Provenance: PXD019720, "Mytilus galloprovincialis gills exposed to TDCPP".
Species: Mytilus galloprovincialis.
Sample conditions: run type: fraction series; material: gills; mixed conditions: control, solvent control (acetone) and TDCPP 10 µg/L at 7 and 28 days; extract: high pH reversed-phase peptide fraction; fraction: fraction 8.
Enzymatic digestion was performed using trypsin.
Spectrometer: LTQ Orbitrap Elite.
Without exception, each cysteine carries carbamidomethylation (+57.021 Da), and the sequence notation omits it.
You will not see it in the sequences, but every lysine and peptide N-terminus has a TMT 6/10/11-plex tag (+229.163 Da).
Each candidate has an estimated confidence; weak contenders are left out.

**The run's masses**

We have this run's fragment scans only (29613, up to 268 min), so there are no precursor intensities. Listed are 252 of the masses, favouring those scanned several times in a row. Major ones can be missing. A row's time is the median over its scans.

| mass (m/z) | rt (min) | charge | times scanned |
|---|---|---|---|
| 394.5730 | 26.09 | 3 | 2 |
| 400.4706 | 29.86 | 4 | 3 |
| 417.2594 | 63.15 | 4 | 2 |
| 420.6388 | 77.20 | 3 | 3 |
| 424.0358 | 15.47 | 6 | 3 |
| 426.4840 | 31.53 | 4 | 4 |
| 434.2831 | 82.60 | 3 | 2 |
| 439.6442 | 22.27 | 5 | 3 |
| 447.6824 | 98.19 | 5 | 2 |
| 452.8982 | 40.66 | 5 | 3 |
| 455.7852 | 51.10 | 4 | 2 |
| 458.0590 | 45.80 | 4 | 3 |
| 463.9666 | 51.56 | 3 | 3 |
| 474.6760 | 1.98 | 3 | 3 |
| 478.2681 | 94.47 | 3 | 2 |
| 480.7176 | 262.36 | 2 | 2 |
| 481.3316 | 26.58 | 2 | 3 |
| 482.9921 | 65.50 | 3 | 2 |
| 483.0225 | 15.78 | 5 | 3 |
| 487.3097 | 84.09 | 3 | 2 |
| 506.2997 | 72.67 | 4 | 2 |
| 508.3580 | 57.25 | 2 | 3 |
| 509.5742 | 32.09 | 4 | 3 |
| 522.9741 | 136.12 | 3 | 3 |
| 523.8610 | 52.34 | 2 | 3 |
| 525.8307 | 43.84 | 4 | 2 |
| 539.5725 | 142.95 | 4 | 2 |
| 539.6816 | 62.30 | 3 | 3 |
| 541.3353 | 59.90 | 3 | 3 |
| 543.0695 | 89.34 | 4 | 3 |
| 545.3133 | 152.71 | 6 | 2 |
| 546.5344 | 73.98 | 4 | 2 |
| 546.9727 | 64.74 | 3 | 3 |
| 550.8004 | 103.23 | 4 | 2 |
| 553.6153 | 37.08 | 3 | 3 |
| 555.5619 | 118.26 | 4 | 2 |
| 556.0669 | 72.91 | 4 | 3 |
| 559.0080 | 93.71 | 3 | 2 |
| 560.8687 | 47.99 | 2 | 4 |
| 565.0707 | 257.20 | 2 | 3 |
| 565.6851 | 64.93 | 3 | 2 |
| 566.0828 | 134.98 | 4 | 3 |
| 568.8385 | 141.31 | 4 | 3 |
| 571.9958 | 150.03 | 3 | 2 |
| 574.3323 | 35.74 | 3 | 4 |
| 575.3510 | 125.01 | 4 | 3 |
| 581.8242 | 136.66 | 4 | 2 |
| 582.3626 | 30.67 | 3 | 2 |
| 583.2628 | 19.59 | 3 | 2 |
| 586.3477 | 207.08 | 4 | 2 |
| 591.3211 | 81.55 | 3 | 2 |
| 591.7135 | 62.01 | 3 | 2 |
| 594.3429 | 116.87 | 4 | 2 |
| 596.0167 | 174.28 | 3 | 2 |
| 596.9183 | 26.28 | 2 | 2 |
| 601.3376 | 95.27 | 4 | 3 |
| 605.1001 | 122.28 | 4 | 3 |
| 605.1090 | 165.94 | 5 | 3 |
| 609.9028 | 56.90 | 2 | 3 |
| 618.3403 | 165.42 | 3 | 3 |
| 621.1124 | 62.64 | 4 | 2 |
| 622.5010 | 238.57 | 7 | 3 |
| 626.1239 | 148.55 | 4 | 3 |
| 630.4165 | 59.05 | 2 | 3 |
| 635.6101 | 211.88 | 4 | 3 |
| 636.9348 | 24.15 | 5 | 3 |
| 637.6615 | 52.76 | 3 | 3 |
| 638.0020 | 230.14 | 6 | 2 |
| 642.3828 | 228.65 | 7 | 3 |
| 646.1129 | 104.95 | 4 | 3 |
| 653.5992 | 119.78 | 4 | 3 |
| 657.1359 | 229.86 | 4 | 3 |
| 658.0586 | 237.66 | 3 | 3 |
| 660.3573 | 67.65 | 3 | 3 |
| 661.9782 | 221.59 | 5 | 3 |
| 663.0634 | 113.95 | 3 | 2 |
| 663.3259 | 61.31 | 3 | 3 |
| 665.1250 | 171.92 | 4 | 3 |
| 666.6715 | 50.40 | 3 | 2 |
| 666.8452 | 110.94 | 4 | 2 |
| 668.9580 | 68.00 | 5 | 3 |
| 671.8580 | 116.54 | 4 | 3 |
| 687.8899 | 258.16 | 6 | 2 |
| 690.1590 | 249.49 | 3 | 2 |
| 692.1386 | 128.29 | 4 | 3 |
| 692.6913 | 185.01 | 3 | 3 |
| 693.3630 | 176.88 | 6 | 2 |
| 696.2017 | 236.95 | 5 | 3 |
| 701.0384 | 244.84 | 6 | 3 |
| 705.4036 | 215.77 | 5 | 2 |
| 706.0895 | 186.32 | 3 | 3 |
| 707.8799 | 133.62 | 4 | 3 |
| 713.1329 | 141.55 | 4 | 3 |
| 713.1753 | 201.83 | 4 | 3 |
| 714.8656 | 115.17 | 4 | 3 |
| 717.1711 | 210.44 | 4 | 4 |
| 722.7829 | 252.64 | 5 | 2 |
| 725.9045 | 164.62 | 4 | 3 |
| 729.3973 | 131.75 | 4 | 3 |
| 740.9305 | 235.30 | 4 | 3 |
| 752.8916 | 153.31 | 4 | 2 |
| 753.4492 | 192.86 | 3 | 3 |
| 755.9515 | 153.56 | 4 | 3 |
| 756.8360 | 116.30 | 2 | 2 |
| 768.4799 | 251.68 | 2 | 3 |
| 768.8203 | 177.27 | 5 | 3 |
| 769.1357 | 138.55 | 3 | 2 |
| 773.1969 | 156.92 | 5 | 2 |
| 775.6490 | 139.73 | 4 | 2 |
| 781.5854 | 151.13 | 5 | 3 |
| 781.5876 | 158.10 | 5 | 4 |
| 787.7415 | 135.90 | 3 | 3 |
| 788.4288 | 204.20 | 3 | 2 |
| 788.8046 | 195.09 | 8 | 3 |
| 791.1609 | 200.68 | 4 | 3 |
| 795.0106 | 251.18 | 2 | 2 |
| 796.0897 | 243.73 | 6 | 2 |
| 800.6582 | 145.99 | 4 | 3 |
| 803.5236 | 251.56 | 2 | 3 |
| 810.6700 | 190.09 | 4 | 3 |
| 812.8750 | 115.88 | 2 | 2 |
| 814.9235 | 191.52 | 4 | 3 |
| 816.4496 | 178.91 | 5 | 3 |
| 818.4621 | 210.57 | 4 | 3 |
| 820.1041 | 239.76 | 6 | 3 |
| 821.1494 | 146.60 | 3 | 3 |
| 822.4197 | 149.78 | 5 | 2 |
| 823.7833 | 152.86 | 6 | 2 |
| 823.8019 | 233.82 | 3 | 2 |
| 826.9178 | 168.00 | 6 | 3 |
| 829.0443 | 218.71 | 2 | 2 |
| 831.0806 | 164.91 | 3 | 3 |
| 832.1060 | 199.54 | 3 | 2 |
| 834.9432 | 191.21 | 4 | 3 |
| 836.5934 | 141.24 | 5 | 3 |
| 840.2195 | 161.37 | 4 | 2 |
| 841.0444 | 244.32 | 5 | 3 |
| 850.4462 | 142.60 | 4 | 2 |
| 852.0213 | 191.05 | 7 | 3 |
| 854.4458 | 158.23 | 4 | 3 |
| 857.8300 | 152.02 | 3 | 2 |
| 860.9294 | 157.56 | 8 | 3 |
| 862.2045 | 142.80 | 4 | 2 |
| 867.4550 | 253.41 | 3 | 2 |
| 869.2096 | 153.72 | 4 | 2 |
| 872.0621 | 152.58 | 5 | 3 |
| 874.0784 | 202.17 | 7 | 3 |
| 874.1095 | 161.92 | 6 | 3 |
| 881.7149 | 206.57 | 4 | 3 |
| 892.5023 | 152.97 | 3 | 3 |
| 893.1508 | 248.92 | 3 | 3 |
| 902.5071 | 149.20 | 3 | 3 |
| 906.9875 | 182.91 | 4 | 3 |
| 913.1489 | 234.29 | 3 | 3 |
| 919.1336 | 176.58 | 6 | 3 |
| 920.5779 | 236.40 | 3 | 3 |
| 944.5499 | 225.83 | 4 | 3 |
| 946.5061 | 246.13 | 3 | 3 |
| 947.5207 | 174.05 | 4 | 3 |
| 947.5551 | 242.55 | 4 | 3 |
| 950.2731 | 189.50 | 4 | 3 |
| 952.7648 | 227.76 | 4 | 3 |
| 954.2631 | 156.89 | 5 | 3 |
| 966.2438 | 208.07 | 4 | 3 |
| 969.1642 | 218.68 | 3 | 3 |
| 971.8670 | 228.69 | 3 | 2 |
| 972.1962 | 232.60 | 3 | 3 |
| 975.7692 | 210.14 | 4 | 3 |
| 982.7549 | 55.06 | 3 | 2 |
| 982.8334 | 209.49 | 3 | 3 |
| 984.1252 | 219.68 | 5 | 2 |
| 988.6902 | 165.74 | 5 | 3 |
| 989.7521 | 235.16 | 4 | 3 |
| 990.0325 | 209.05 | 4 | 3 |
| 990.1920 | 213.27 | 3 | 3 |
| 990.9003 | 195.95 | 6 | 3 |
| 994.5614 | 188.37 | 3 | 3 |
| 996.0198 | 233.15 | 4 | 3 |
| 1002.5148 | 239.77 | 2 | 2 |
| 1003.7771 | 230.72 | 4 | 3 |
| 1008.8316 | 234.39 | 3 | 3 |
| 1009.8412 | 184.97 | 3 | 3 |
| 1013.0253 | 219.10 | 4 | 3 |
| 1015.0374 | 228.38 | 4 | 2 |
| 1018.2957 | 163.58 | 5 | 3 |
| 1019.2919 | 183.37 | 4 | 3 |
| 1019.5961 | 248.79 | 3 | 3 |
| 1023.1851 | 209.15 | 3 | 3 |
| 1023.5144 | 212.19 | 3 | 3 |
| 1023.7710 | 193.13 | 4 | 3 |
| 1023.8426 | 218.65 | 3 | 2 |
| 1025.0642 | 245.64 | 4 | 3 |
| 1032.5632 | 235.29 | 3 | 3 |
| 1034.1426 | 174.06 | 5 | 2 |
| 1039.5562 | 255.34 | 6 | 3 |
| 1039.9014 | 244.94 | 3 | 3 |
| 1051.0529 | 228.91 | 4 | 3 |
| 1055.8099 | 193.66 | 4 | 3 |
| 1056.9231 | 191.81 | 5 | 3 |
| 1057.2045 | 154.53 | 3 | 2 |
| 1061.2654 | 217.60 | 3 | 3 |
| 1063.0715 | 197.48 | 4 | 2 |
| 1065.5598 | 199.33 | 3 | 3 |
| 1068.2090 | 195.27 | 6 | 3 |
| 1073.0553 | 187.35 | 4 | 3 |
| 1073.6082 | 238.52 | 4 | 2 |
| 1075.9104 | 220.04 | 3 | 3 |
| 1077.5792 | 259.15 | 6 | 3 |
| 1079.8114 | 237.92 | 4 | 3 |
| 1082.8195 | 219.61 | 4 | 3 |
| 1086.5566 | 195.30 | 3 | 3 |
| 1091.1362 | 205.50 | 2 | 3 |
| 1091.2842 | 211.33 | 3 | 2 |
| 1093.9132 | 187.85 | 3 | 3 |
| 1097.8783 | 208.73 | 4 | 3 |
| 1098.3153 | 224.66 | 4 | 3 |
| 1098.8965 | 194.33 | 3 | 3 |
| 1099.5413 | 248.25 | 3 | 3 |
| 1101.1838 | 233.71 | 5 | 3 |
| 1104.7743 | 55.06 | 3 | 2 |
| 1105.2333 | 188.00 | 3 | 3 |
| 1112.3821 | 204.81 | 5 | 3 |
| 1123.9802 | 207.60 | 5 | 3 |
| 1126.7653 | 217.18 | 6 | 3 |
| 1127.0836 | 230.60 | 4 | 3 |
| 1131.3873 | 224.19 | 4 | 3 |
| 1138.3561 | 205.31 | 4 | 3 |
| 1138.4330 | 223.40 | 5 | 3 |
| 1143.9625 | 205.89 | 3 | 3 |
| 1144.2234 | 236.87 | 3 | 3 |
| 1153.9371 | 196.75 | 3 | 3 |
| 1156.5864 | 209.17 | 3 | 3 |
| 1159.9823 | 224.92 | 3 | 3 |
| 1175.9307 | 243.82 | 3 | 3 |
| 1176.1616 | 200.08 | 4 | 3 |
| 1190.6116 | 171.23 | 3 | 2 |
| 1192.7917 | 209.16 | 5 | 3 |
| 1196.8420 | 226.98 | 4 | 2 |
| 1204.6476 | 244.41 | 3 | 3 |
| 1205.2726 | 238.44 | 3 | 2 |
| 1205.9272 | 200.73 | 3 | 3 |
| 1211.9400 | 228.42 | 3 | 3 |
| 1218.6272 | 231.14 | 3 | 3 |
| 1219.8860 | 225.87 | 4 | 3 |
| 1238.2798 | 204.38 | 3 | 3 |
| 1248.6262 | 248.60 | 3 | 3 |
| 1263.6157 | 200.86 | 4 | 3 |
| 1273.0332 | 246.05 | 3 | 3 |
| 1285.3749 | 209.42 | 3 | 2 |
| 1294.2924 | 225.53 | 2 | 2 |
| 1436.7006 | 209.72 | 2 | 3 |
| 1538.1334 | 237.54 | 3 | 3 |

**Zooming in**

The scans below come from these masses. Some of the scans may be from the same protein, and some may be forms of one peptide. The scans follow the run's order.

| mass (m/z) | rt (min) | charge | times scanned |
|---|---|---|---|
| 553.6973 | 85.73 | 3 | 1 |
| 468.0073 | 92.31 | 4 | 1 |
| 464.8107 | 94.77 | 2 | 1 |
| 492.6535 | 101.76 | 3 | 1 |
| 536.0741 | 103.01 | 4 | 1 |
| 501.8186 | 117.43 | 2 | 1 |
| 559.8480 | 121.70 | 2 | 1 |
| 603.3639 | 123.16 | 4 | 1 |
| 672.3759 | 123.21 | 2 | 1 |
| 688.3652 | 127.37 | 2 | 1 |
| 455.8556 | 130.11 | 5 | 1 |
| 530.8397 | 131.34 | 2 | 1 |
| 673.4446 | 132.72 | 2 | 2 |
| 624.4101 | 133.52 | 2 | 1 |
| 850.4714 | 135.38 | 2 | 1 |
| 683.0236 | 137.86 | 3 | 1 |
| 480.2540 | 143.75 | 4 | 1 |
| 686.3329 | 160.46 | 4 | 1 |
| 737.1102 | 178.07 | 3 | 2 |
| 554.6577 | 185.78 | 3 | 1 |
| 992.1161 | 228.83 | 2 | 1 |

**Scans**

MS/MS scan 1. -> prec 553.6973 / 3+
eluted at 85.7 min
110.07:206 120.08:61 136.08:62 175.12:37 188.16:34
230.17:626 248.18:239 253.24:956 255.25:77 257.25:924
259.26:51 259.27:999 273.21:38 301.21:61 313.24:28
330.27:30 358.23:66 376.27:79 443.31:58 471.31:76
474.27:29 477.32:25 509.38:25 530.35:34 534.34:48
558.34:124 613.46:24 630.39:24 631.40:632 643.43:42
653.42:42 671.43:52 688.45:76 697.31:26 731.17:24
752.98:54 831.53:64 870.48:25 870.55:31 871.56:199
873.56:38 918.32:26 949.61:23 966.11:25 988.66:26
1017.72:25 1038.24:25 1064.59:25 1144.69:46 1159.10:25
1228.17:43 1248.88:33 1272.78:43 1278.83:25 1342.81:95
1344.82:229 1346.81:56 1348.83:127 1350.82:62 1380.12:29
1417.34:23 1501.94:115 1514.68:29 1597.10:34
Peak assignments: 631.40 y4, 230.17 intact tag, 558.34 b4, 376.27 y1, 471.31 b3, 358.23 b2, 301.21 b1, 443.31 a3, 671.43 b5, 534.34 y3, 653.42 b5-H2O, 643.43 a5, 273.21 a1, 530.35 a4, 988.66 y5, 477.32 y2
First choice: AGISIKPGTK, near certain
From: Ribulose-phosphate 3-epimerase (MGAL_10B041744, A0A8B6CDV8)

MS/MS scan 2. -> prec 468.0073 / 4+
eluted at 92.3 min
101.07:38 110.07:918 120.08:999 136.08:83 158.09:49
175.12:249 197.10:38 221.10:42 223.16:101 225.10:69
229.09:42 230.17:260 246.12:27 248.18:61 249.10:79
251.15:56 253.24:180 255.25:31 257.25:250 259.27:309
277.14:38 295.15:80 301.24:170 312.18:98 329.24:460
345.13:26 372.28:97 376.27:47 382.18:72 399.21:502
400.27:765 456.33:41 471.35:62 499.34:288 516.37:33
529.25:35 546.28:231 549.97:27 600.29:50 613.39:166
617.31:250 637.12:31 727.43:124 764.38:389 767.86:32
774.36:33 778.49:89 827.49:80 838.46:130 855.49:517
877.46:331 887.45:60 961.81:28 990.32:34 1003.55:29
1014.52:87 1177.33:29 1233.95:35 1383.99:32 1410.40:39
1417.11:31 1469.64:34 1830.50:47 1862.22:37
Peak assignments: 120.08 F immonium, 110.07 H immonium, 400.27 b2, 855.49 b6, 399.21 y3, 329.24 b1, 764.38 y6, 877.46 y7, 499.34 b3, 230.17 intact tag, 617.31 y5, 175.12 y1, 546.28 y4, 301.24 a1, 613.39 b4, 838.46 b6-NH3, 727.43 b5, 223.16 int. HL-CO, 312.18 y2, 372.28 a2, 1014.52 y8, 295.15 y2-NH3, 827.49 a6, 382.18 y3-NH3, 225.10 int. SH, 471.35 a3, 251.15 int. HL, 600.29 y5-NH3, 158.09 y1-NH3, 229.09 int. NN, 101.07 Q immonium, 197.10 int. SH-CO, 529.25 y4-NH3
First choice: VAVNNQHLFAFSHR, near certain
From: Galectin (A0A0C5Q4G0)

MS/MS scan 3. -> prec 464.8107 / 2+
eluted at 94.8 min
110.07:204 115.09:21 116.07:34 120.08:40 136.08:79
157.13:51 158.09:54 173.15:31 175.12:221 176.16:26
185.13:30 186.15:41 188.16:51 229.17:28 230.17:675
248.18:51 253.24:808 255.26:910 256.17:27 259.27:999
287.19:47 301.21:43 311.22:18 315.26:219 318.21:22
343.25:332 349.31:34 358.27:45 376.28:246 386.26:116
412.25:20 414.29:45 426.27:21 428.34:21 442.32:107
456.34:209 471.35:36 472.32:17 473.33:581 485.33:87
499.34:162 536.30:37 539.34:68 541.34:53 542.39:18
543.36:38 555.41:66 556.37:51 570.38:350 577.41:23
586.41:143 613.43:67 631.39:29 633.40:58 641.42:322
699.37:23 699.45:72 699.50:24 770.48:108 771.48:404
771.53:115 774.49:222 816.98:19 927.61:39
Peak assignments: 230.17 intact tag, 570.38 b4, 641.42 b5, 175.12 y1, 499.34 b3, 386.26 b2, 613.43 a5, 158.09 y1-NH3, 287.19 b1, 358.27 a2, 543.36 y5, 471.35 a3, 542.39 a4
First choice: GVLAAIR, likely
From: Uncharacterized protein (MGAL_10B054782, A0A8B6CF55), if the peptide is right

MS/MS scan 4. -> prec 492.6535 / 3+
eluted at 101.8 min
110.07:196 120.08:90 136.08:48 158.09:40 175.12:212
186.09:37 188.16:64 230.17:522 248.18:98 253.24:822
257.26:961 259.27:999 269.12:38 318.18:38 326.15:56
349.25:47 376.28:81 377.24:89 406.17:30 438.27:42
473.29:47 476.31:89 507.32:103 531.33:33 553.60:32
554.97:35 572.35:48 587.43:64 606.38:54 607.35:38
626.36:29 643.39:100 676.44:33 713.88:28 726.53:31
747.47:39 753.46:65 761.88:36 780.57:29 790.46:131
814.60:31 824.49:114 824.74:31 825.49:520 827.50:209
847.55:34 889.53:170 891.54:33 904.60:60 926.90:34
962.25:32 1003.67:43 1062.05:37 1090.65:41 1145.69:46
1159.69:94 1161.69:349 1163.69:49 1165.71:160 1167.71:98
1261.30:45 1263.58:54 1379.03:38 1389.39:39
Peak assignments: 230.17 intact tag, 175.12 y1, 889.53 y8, 790.46 y7, 643.39 y6, 120.08 F immonium, 587.43 b1, 904.60 b4, 572.35 y5, 473.29 y4, 1003.67 b5, 158.09 y1-NH3, 626.36 y6-NH3
First choice: KVFAVIGQR, very likely
From: Heparan sulfate proteoglycan 2 (Perlecan) (MGAL_10B011369, A0A8B6D4G6)

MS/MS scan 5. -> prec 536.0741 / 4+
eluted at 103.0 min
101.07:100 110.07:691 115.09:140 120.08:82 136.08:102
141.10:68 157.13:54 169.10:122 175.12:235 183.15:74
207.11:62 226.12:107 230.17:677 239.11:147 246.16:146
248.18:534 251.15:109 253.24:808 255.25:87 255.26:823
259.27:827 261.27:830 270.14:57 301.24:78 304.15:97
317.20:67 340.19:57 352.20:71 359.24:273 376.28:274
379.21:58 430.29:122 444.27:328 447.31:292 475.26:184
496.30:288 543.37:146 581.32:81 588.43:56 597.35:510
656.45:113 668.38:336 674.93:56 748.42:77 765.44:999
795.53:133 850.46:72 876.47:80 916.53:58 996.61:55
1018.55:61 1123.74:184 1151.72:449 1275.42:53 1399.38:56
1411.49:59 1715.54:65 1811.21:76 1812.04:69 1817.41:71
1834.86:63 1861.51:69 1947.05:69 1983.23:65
Peak assignments: 765.44 y7, 110.07 H immonium, 230.17 intact tag, 597.35 y5, 668.38 y6, 496.30 y4, 359.24 y3, 175.12 y1, 543.37 b3, 246.16 y2, 795.53 b5-NH3, 430.29 b2, 656.45 b4, 101.07 Q immonium, 876.47 y8-NH3, 352.20 int. THL, 317.20 b1, 340.19 int. PLE, 270.14 int. PAT
First choice: SIIIRPLEPQPATHLAR, near certain
From: 116 kDa U5 small nuclear ribonucleoprotein component (MGAL_10B004297, A0A8B6CI49)

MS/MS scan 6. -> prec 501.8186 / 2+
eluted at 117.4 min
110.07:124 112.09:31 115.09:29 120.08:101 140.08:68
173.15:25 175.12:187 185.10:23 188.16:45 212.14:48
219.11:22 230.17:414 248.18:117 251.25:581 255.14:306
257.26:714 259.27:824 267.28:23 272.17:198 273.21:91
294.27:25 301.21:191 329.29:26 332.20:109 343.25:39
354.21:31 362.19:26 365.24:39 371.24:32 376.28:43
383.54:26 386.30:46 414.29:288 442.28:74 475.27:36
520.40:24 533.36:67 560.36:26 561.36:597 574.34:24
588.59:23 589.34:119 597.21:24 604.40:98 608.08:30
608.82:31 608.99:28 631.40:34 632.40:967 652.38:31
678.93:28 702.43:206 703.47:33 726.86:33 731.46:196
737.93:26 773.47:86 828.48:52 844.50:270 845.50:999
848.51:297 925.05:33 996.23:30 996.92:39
Peak assignments: 632.40 b4, 561.36 b3, 230.17 intact tag, 255.14 y2-NH3, 414.29 b2, 702.43 y6, 272.17 y2, 731.46 b5, 301.21 b1, 175.12 y1, 589.34 y5, 332.20 int. LFA, 120.08 F immonium, 604.40 a4, 273.21 a1, 442.28 y4, 533.36 a3, 386.30 a2, 703.47 a5, 371.24 y3, 112.09 R-NH3 immonium, 354.21 y3-NH3
First choice: ALFAVPR, near certain
From: Cleavage and polyadenylation specificity factor subunit 5 (MGAL_10B010770, A0A8B6C639)

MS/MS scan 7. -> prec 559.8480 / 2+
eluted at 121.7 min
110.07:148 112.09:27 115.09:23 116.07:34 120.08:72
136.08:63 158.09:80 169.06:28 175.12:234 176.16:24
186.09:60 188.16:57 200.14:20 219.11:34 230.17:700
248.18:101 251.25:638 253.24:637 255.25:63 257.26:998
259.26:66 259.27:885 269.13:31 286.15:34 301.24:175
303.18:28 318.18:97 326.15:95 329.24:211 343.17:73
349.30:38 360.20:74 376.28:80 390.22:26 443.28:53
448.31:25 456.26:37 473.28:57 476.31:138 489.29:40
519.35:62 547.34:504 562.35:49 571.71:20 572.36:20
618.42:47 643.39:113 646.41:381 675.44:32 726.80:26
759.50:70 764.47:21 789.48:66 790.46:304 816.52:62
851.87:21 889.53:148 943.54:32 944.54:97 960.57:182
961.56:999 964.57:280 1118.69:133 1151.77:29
Relative to scan 4, this peptide measures about 357.26 Da lighter. The peaks in common include that scan's y1, y4, y5, y6 and y7. Moved by the same mass: that scan's b4 to 547.34 (b3 here), b5 to 646.41 (b4 here).
Peak assignments: 230.17 intact tag, 547.34 b3, 646.41 b4, 790.46 y7, 175.12 y1, 329.24 b1, 301.24 a1, 476.31 b2, 1118.69 parent, 643.39 y6, 318.18 int. FAV, 158.09 y1-NH3, 360.20 y3, 343.17 y3-NH3, 120.08 F immonium, 759.50 b5, 519.35 a3, 816.52 b6, 473.28 y4, 618.42 a4, 456.26 y4-NH3, 286.15 y2-NH3, 303.18 y2, 112.09 R-NH3 immonium, 448.31 a2, 572.36 y5
First choice: VFAVIGQR, near certain
From: Heparan sulfate proteoglycan 2 (Perlecan) (MGAL_10B011369, A0A8B6D4G6)

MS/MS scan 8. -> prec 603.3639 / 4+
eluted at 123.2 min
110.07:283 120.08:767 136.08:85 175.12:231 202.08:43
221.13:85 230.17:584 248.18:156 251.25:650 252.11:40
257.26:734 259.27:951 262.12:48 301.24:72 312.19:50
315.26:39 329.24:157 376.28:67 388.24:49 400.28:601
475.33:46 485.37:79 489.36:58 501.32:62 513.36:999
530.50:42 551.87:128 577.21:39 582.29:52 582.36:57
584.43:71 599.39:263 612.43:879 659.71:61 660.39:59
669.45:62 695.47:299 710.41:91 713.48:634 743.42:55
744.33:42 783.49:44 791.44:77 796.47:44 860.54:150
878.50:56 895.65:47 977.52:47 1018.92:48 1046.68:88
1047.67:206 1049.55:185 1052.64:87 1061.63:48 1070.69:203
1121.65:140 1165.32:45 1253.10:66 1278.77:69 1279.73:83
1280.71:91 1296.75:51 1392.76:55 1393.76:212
Peak assignments: 513.36 b3, 612.43 b4, 120.08 F immonium, 713.48 b5, 400.28 b2, 230.17 intact tag, 695.47 b5-H2O, 110.07 H immonium, 599.39 y5, 175.12 y1, 1070.69 y7, 329.24 b1, 860.54 b6, 485.37 a3, 301.24 a1, 584.43 a4, 1278.77 y9, 669.45 int. KPTL, 582.36 y5-NH3, 312.19 int. PTL, 1061.63 b8, 262.12 int. FN, 202.08 int. NS, 252.11 int. HN
First choice: VALVTFNSAAHNKPTLIR, near certain
From: Cullin-associated NEDD8-dissociated protein 1 (MGAL_10B048999, A0A8B6GZC3)

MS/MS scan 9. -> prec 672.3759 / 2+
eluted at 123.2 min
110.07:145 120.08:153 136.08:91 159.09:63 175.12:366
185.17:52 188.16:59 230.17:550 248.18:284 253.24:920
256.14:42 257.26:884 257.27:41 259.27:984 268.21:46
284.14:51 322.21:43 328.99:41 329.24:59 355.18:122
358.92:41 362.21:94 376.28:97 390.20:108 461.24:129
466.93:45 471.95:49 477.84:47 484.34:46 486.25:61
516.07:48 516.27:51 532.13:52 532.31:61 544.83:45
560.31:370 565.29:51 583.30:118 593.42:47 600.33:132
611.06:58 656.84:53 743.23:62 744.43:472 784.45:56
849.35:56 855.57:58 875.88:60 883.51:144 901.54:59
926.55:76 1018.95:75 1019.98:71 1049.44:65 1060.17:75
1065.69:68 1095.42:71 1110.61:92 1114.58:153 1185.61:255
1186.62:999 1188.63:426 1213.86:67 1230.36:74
Peak assignments: 230.17 intact tag, 744.43 b5, 560.31 b3, 175.12 y1, 883.51 y8, 600.33 y5, 461.24 b2, 355.18 int. APW, 583.30 y5-NH3, 390.20 b1, 362.21 a1, 159.09 W immonium, 486.25 y4-NH3, 532.31 a3, 784.45 y7
First choice: CAVIAPWAAR, near certain
From: Cytochrome P450, family 20, subfamily A (MGAL_10B066262, A0A8B6EUB2)

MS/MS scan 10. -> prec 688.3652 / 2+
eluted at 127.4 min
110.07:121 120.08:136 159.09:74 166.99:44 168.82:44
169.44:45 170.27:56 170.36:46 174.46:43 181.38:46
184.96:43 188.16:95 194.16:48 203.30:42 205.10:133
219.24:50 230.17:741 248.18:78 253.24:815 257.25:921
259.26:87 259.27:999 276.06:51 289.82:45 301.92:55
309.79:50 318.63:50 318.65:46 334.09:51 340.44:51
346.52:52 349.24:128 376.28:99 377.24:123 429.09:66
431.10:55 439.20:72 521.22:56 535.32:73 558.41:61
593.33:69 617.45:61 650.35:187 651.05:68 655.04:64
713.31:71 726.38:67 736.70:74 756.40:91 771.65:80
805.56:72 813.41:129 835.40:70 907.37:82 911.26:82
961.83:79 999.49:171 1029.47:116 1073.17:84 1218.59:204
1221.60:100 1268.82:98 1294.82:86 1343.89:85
Peak assignments: 230.17 intact tag, 650.35 y4, 999.49 y6, 120.08 F immonium, 813.41 y5, 349.24 a1, 377.24 b1, 376.28 y1, 159.09 W immonium, 535.32 a2, 593.33 y3, 726.38 b3
First choice: FWYGGCK, near certain
From: Heparan sulfate proteoglycan 2 (Perlecan) (MGAL_10B011369, A0A8B6D4G6)

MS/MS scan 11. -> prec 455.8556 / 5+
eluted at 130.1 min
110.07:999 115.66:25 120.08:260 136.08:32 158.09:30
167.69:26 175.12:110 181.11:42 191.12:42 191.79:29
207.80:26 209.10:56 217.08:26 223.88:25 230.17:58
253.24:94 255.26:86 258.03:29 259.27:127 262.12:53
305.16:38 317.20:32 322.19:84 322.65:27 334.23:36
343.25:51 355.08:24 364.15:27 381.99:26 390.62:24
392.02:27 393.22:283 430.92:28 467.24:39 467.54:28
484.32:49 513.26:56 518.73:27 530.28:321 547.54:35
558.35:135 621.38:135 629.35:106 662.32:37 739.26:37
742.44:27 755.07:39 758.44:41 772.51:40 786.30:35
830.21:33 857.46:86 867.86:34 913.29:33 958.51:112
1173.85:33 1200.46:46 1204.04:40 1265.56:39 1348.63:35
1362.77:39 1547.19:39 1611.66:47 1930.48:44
Peak assignments: 110.07 H immonium, 530.28 y4, 393.22 y3, 120.08 F immonium, 958.51 y8, 175.12 y1, 629.35 y5, 857.46 y7, 322.19 y2, 230.17 intact tag, 513.26 y4-NH3, 209.10 int. HA, 262.12 int. NF, 181.11 int. HA-CO, 772.51 b3, 305.16 y2-NH3, 158.09 y1-NH3, 364.15 int. FTD, 742.44 y6, 217.08 int. TD
First choice: KANFHNFTDLVHAFR, near certain
From: Uncharacterized protein (MGAL_10B054782, A0A8B6CF55)

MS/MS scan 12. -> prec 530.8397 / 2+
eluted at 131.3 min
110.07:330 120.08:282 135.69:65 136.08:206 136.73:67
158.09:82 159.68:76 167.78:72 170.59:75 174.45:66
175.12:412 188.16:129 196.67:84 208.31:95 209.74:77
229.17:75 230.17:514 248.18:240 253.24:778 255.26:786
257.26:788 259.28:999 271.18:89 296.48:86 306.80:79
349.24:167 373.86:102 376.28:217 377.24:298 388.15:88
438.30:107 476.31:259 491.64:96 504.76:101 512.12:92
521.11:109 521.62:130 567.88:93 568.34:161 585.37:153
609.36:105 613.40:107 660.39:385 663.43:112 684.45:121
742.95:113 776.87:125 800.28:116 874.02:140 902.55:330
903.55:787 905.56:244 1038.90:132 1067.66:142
Peak assignments: 230.17 intact tag, 175.12 y1, 660.39 b4, 377.24 b1, 120.08 F immonium, 476.31 b2, 349.24 a1, 568.34 y5-NH3, 585.37 y5, 684.45 y6, 271.18 y2-NH3, 158.09 y1-NH3
First choice: FVPSIIR, long shot; alternatively FVPSILR, long shot
From: Uncharacterized protein (MGAL_10B000734, A0A8B6D5P4), if the peptide is right

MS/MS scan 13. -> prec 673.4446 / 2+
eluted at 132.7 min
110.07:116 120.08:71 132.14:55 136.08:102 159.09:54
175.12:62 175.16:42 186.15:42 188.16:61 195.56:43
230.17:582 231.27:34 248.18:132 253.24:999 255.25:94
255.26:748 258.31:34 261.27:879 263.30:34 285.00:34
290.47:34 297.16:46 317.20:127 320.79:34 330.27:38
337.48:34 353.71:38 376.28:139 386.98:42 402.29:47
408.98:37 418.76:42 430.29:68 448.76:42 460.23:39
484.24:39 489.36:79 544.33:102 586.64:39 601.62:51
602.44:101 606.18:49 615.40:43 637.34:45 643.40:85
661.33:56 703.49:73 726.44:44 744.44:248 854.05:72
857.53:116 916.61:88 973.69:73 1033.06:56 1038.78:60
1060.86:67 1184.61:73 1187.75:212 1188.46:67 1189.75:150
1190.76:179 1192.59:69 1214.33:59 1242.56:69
Peak assignments: 230.17 intact tag, 744.44 b6, 376.28 y1, 317.20 b1, 857.53 b7, 544.33 b4, 602.44 y3, 916.61 y7, 643.40 b5, 489.36 y2, 703.49 y4, 430.29 b2, 402.29 a2, 726.44 b6-H2O, 615.40 a5
First choice: SLGGVTLLK, toss-up; alternatively SLGGVTILK, toss-up
From: Lysine-specific demethylase 8 (MGAL_10B019082, A0A8B6CKJ7)

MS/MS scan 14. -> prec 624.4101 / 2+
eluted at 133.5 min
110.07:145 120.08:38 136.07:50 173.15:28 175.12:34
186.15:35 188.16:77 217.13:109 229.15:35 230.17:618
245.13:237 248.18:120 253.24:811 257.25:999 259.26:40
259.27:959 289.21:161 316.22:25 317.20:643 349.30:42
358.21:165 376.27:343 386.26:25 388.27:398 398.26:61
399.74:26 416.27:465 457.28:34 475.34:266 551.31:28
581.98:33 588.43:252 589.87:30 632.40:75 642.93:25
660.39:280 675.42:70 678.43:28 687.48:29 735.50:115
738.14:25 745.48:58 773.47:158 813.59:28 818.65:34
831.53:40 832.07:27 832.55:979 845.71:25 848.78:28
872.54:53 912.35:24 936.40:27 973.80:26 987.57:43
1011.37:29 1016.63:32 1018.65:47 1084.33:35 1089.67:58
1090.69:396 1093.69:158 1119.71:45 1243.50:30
Peak assignments: 832.55 y5, 317.20 b1, 230.17 intact tag, 416.27 b2, 388.27 a2, 376.27 y1, 660.39 b4, 475.34 y2, 588.43 y3, 245.13 int. PF, 358.21 int. PFI, 289.21 a1, 773.47 b5, 735.50 y4, 217.13 int. PF-CO, 632.40 a4, 398.26 b2-H2O, 745.48 a5, 872.54 b6, 120.08 F immonium, 457.28 int. VPFI
First choice: SVPFIVK, near certain
From: Lysine-specific demethylase 8 (MGAL_10B019082, A0A8B6CKJ7)

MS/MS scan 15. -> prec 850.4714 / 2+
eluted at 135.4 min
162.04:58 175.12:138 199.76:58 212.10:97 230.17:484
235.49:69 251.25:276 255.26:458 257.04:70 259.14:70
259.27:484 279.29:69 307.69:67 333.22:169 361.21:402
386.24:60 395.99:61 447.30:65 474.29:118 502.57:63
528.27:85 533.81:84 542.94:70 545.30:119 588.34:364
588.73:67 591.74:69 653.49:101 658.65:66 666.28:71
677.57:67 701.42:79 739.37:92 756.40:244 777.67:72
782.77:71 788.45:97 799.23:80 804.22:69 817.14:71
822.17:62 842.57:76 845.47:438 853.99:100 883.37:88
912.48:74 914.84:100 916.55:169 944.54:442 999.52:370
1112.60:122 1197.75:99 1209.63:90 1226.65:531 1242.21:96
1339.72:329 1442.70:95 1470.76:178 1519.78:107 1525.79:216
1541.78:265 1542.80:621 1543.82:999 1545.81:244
Peak assignments: 1226.65 y12, 230.17 intact tag, 944.54 b7, 845.47 b6, 361.21 b1, 999.52 y10, 588.34 b3, 1339.72 y13, 756.40 y7, 916.55 a7, 333.22 a1, 175.12 y1, 1112.60 y11, 545.30 y5, 474.29 b2, 788.45 b5, 739.37 y7-NH3, 528.27 y5-NH3, 701.42 b4, 912.48 y9, 259.14 y2-NH3
First choice: MINISGVPNPTATR, near certain
From: Galectin (A0A0C5Q4G0)

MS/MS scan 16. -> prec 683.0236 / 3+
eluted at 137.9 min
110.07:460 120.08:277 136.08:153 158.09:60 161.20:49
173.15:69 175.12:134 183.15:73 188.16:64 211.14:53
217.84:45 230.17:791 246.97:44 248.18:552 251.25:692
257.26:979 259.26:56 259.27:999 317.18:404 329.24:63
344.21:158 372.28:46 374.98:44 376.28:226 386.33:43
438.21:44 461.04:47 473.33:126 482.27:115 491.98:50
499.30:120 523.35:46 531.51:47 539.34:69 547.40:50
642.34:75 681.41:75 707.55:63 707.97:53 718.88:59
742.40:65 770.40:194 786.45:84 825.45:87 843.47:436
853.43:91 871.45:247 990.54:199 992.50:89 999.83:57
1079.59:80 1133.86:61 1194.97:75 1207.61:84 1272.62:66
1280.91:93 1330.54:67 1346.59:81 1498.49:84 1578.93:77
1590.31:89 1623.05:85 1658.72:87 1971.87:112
Peak assignments: 230.17 intact tag, 843.47 y8, 120.08 F immonium, 871.45 b6, 990.54 y9, 770.40 b5, 344.21 b1, 175.12 y1, 499.30 y4, 482.27 y4-NH3, 853.43 b6-H2O, 825.45 y8-H2O, 786.45 y7, 681.41 y6-H2O, 642.34 b4, 742.40 a5, 158.09 y1-NH3
First choice: NPNSQTWFGSTVPLNR, near certain
From: Uncharacterized protein (MGAL_10B091031, A0A8B6BW23)

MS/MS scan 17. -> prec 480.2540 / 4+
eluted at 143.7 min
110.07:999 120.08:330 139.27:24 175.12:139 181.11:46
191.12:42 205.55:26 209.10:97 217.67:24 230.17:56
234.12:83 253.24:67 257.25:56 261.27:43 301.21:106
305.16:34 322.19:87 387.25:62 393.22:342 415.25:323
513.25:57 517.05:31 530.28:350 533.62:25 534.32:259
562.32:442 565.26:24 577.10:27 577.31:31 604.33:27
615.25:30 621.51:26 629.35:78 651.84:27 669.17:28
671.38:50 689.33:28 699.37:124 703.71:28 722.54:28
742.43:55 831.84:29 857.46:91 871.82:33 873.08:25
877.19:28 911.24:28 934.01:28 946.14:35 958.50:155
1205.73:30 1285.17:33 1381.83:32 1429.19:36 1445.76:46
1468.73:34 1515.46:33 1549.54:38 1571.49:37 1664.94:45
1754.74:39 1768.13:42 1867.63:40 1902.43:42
Compared with scan 11, the neutral mass is about 357.25 Da lighter. The peaks in common include scan 11's y1, y2, y3, y4, y5, y6, y7 and y8. Moved by the same mass: that scan's b3 to 415.25 (b2 here).
Peak assignments: 110.07 H immonium, 562.32 b3, 530.28 y4, 393.22 y3, 120.08 F immonium, 415.25 b2, 534.32 a3, 958.50 y8, 175.12 y1, 699.37 b4, 301.21 b1, 209.10 int. HA, 857.46 y7, 322.19 y2, 629.35 y5, 387.25 a2, 513.25 y4-NH3, 230.17 intact tag, 742.43 y6, 671.38 a4, 181.11 int. HA-CO, 305.16 y2-NH3
First choice: ANFHNFTDLVHAFR, near certain
From: Uncharacterized protein (MGAL_10B054782, A0A8B6CF55)

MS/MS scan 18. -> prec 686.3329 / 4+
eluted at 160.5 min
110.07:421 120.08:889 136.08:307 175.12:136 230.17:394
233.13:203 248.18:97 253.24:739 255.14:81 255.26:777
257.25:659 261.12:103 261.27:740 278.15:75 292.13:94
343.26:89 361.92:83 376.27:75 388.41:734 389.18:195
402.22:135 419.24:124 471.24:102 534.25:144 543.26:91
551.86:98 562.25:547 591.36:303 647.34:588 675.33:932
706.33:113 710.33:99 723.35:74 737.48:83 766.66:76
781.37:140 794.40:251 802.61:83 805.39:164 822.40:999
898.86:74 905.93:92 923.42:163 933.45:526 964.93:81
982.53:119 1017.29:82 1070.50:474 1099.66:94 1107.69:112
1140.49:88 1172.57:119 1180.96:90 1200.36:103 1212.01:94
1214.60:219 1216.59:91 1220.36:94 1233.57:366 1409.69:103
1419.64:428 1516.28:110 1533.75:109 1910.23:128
Peak assignments: 822.40 b5, 675.33 b4, 120.08 F immonium, 647.34 a4, 562.25 b3, 933.45 y8, 1070.50 y9, 1419.64 y11, 110.07 H immonium, 230.17 intact tag, 1233.57 y10, 136.08 Y immonium, 794.40 a5, 233.13 int. PY-CO, 389.18 int. PYQ, 805.39 y7, 534.25 a3, 175.12 y1, 402.22 b2, 706.33 y6, 261.12 int. PY, 710.33 y11^2, 292.13 int. YQ, 543.26 y5
First choice: GDCLFIPYQWYHQVYSHSGR, near certain
From: Lysine-specific demethylase 8 (MGAL_10B019082, A0A8B6CKJ7)

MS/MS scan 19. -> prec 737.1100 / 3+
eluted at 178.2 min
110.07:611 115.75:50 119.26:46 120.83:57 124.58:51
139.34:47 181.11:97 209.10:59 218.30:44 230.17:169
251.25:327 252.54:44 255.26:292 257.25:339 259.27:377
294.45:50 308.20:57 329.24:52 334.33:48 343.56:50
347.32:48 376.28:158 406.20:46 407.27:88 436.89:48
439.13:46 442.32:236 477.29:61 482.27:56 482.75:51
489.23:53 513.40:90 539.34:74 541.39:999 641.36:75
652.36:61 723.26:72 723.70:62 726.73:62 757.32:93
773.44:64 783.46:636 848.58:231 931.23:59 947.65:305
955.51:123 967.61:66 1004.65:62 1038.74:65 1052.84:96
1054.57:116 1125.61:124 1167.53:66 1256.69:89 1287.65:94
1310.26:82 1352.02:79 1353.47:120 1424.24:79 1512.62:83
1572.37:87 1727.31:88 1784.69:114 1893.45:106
Peak assignments: 541.39 b3, 783.46 y4, 110.07 H immonium, 947.65 b7, 442.32 b2, 848.58 b6, 230.17 intact tag, 376.28 y1, 1125.61 y8, 955.51 y6, 1054.57 y7, 181.11 int. HA-CO, 513.40 a3, 407.27 int. LVPP, 539.34 y2, 209.10 int. HA, 308.20 int. PPI, 329.24 b1
First choice: VLVPPIVHAVGDPFYK, near certain
From: Cullin-associated NEDD8-dissociated protein 1 (MGAL_10B048999, A0A8B6GZC3)

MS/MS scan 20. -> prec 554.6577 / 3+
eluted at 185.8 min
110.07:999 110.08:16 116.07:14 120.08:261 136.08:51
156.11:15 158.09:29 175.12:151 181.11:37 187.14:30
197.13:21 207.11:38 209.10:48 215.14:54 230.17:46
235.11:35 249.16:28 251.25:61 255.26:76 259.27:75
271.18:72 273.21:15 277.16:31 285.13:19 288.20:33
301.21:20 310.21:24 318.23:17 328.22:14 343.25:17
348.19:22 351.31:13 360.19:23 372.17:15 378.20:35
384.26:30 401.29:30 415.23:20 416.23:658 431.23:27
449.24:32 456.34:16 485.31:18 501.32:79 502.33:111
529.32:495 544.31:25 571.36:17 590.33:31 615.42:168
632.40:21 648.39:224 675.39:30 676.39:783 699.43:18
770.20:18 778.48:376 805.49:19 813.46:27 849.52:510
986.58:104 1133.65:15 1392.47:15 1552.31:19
Peak assignments: 110.07 H immonium, 676.39 b4, 416.23 b2, 849.52 y7, 529.32 b3, 778.48 y6, 120.08 F immonium, 648.39 a4, 615.42 y5, 175.12 y1, 502.33 y4, 986.58 y8, 501.32 a3, 271.18 y2-NH3, 215.14 int. IT, 136.08 Y immonium, 209.10 int. HA, 230.17 intact tag, 207.11 int. AY-CO, 181.11 int. HA-CO, 378.20 int. YIT, 235.11 int. AY, 288.20 y2, 449.24 int. AYIT, 277.16 int. YI, 401.29 y3, 187.14 int. IT-CO, 384.26 y3-NH3, 158.09 y1-NH3, 249.16 int. YI-CO, 310.21 int. ITL-H2O, 360.19 int. YIT-H2O, 348.19 int. AYI, 197.13 int. IT-H2O, 301.21 b1, 285.13 int. FH, 485.31 y4-NH3, 273.21 a1, 372.17 int. HAY, 1133.65 y9, 328.22 int. ITL
First choice: ADIFHAYITLLR, near certain
From: Cullin-associated NEDD8-dissociated protein 1 (MGAL_10B048999, A0A8B6GZC3)

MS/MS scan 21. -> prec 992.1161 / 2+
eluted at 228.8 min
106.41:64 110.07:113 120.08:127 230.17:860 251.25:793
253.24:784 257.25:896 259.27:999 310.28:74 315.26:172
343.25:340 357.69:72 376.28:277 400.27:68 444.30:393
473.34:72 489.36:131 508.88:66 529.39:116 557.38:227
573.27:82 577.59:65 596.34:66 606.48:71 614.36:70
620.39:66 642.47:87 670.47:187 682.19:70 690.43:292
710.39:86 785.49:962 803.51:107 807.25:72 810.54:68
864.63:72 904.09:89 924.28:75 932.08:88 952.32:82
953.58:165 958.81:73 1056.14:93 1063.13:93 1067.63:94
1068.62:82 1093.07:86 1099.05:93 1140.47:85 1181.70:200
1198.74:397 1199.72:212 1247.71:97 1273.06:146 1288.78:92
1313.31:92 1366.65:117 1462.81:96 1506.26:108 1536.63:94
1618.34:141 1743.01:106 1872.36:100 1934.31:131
Peak assignments: 785.49 b5, 230.17 intact tag, 1198.74 y9, 444.30 b2, 343.25 b1, 690.43 y4, 376.28 y1, 557.38 b3, 1181.70 y9-NH3, 670.47 b4, 315.26 a1, 953.58 b7, 489.36 y2, 529.39 a3, 803.51 y5, 1067.63 b8, 642.47 a4, 596.34 int. PANLLS
First choice: LTLIDPANLLSNLK, near certain
From: Cullin-associated NEDD8-dissociated protein 1 (MGAL_10B048999, A0A8B6GZC3)

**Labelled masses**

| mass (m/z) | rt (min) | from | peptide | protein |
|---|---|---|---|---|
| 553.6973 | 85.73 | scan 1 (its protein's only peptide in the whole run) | AGISIKPGTK | Ribulose-phosphate 3-epimerase (A0A8B6CDV8) (rests on one peptide) |
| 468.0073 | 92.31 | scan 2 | VAVNNQHLFAFSHR | Galectin (A0A0C5Q4G0) |
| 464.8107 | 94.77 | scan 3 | GVLAAIR (uncertain) | Uncharacterized protein (A0A8B6CF55), if the peptide is right |
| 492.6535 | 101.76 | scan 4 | KVFAVIGQR | Heparan sulfate proteoglycan 2 (Perlecan) (A0A8B6D4G6) |
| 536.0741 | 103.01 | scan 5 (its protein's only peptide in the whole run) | SIIIRPLEPQPATHLAR | 116 kDa U5 small nuclear ribonucleoprotein component (A0A8B6CI49) (rests on one peptide) |
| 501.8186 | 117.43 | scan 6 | ALFAVPR | Cleavage and polyadenylation specificity factor subunit 5 (A0A8B6C639) |
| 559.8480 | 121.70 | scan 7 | VFAVIGQR | Heparan sulfate proteoglycan 2 (Perlecan) (A0A8B6D4G6) |
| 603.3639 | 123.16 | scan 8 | VALVTFNSAAHNKPTLIR | Cullin-associated NEDD8-dissociated protein 1 (A0A8B6GZC3) |
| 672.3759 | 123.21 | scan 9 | CAVIAPWAAR | Cytochrome P450, family 20, subfamily A (A0A8B6EUB2) |
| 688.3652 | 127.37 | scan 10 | FWYGGCK | Heparan sulfate proteoglycan 2 (Perlecan) (A0A8B6D4G6) |
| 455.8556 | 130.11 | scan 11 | KANFHNFTDLVHAFR | Uncharacterized protein (A0A8B6CF55) |
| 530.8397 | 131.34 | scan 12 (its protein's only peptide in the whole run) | FVPSIIR (only a guess) | Uncharacterized protein (A0A8B6D5P4), if the peptide is right (rests on one peptide) |
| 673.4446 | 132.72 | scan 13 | SLGGVTLLK (I or L uncertain) | Lysine-specific demethylase 8 (A0A8B6CKJ7) |
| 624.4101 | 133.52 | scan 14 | SVPFIVK | Lysine-specific demethylase 8 (A0A8B6CKJ7) |
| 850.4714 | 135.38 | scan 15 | MINISGVPNPTATR | Galectin (A0A0C5Q4G0) |
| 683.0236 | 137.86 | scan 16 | NPNSQTWFGSTVPLNR | Uncharacterized protein (A0A8B6BW23) |
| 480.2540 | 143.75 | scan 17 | ANFHNFTDLVHAFR | Uncharacterized protein (A0A8B6CF55) |
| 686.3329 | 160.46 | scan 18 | GDCLFIPYQWYHQVYSHSGR | Lysine-specific demethylase 8 (A0A8B6CKJ7) |
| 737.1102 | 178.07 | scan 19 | VLVPPIVHAVGDPFYK | Cullin-associated NEDD8-dissociated protein 1 (A0A8B6GZC3) |
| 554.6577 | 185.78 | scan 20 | ADIFHAYITLLR | Cullin-associated NEDD8-dissociated protein 1 (A0A8B6GZC3) |
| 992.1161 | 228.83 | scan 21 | LTLIDPANLLSNLK | Cullin-associated NEDD8-dissociated protein 1 (A0A8B6GZC3) |

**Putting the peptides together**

- Scans 2 and 15: 2 peptides of Galectin (A0A0C5Q4G0). These scans cover residues 235-248 and 321-334 of its 357 residues.
- Scans 4, 7 and 10: 3 peptides of Heparan sulfate proteoglycan 2 (Perlecan) (MGAL_10B011369, A0A8B6D4G6). These scans cover residues 217-223 and 1029-1037 of its 1949 residues.
- Scans 8, 19, 20 and 21: 4 peptides of Cullin-associated NEDD8-dissociated protein 1 (MGAL_10B048999, A0A8B6GZC3). These scans cover residues 345-356, 478-493, 929-942 and 996-1013 of its 1203 residues.
- Scans 11 and 17: 2 peptides of Uncharacterized protein (MGAL_10B054782, A0A8B6CF55). These scans cover residues 283-297 of its 717 residues. Scan 3 may belong here too.
- Scans 13, 14 and 18: 3 peptides of Lysine-specific demethylase 8 (MGAL_10B019082, A0A8B6CKJ7). These scans cover residues 43-51, 67-73 and 246-265 of its 456 residues.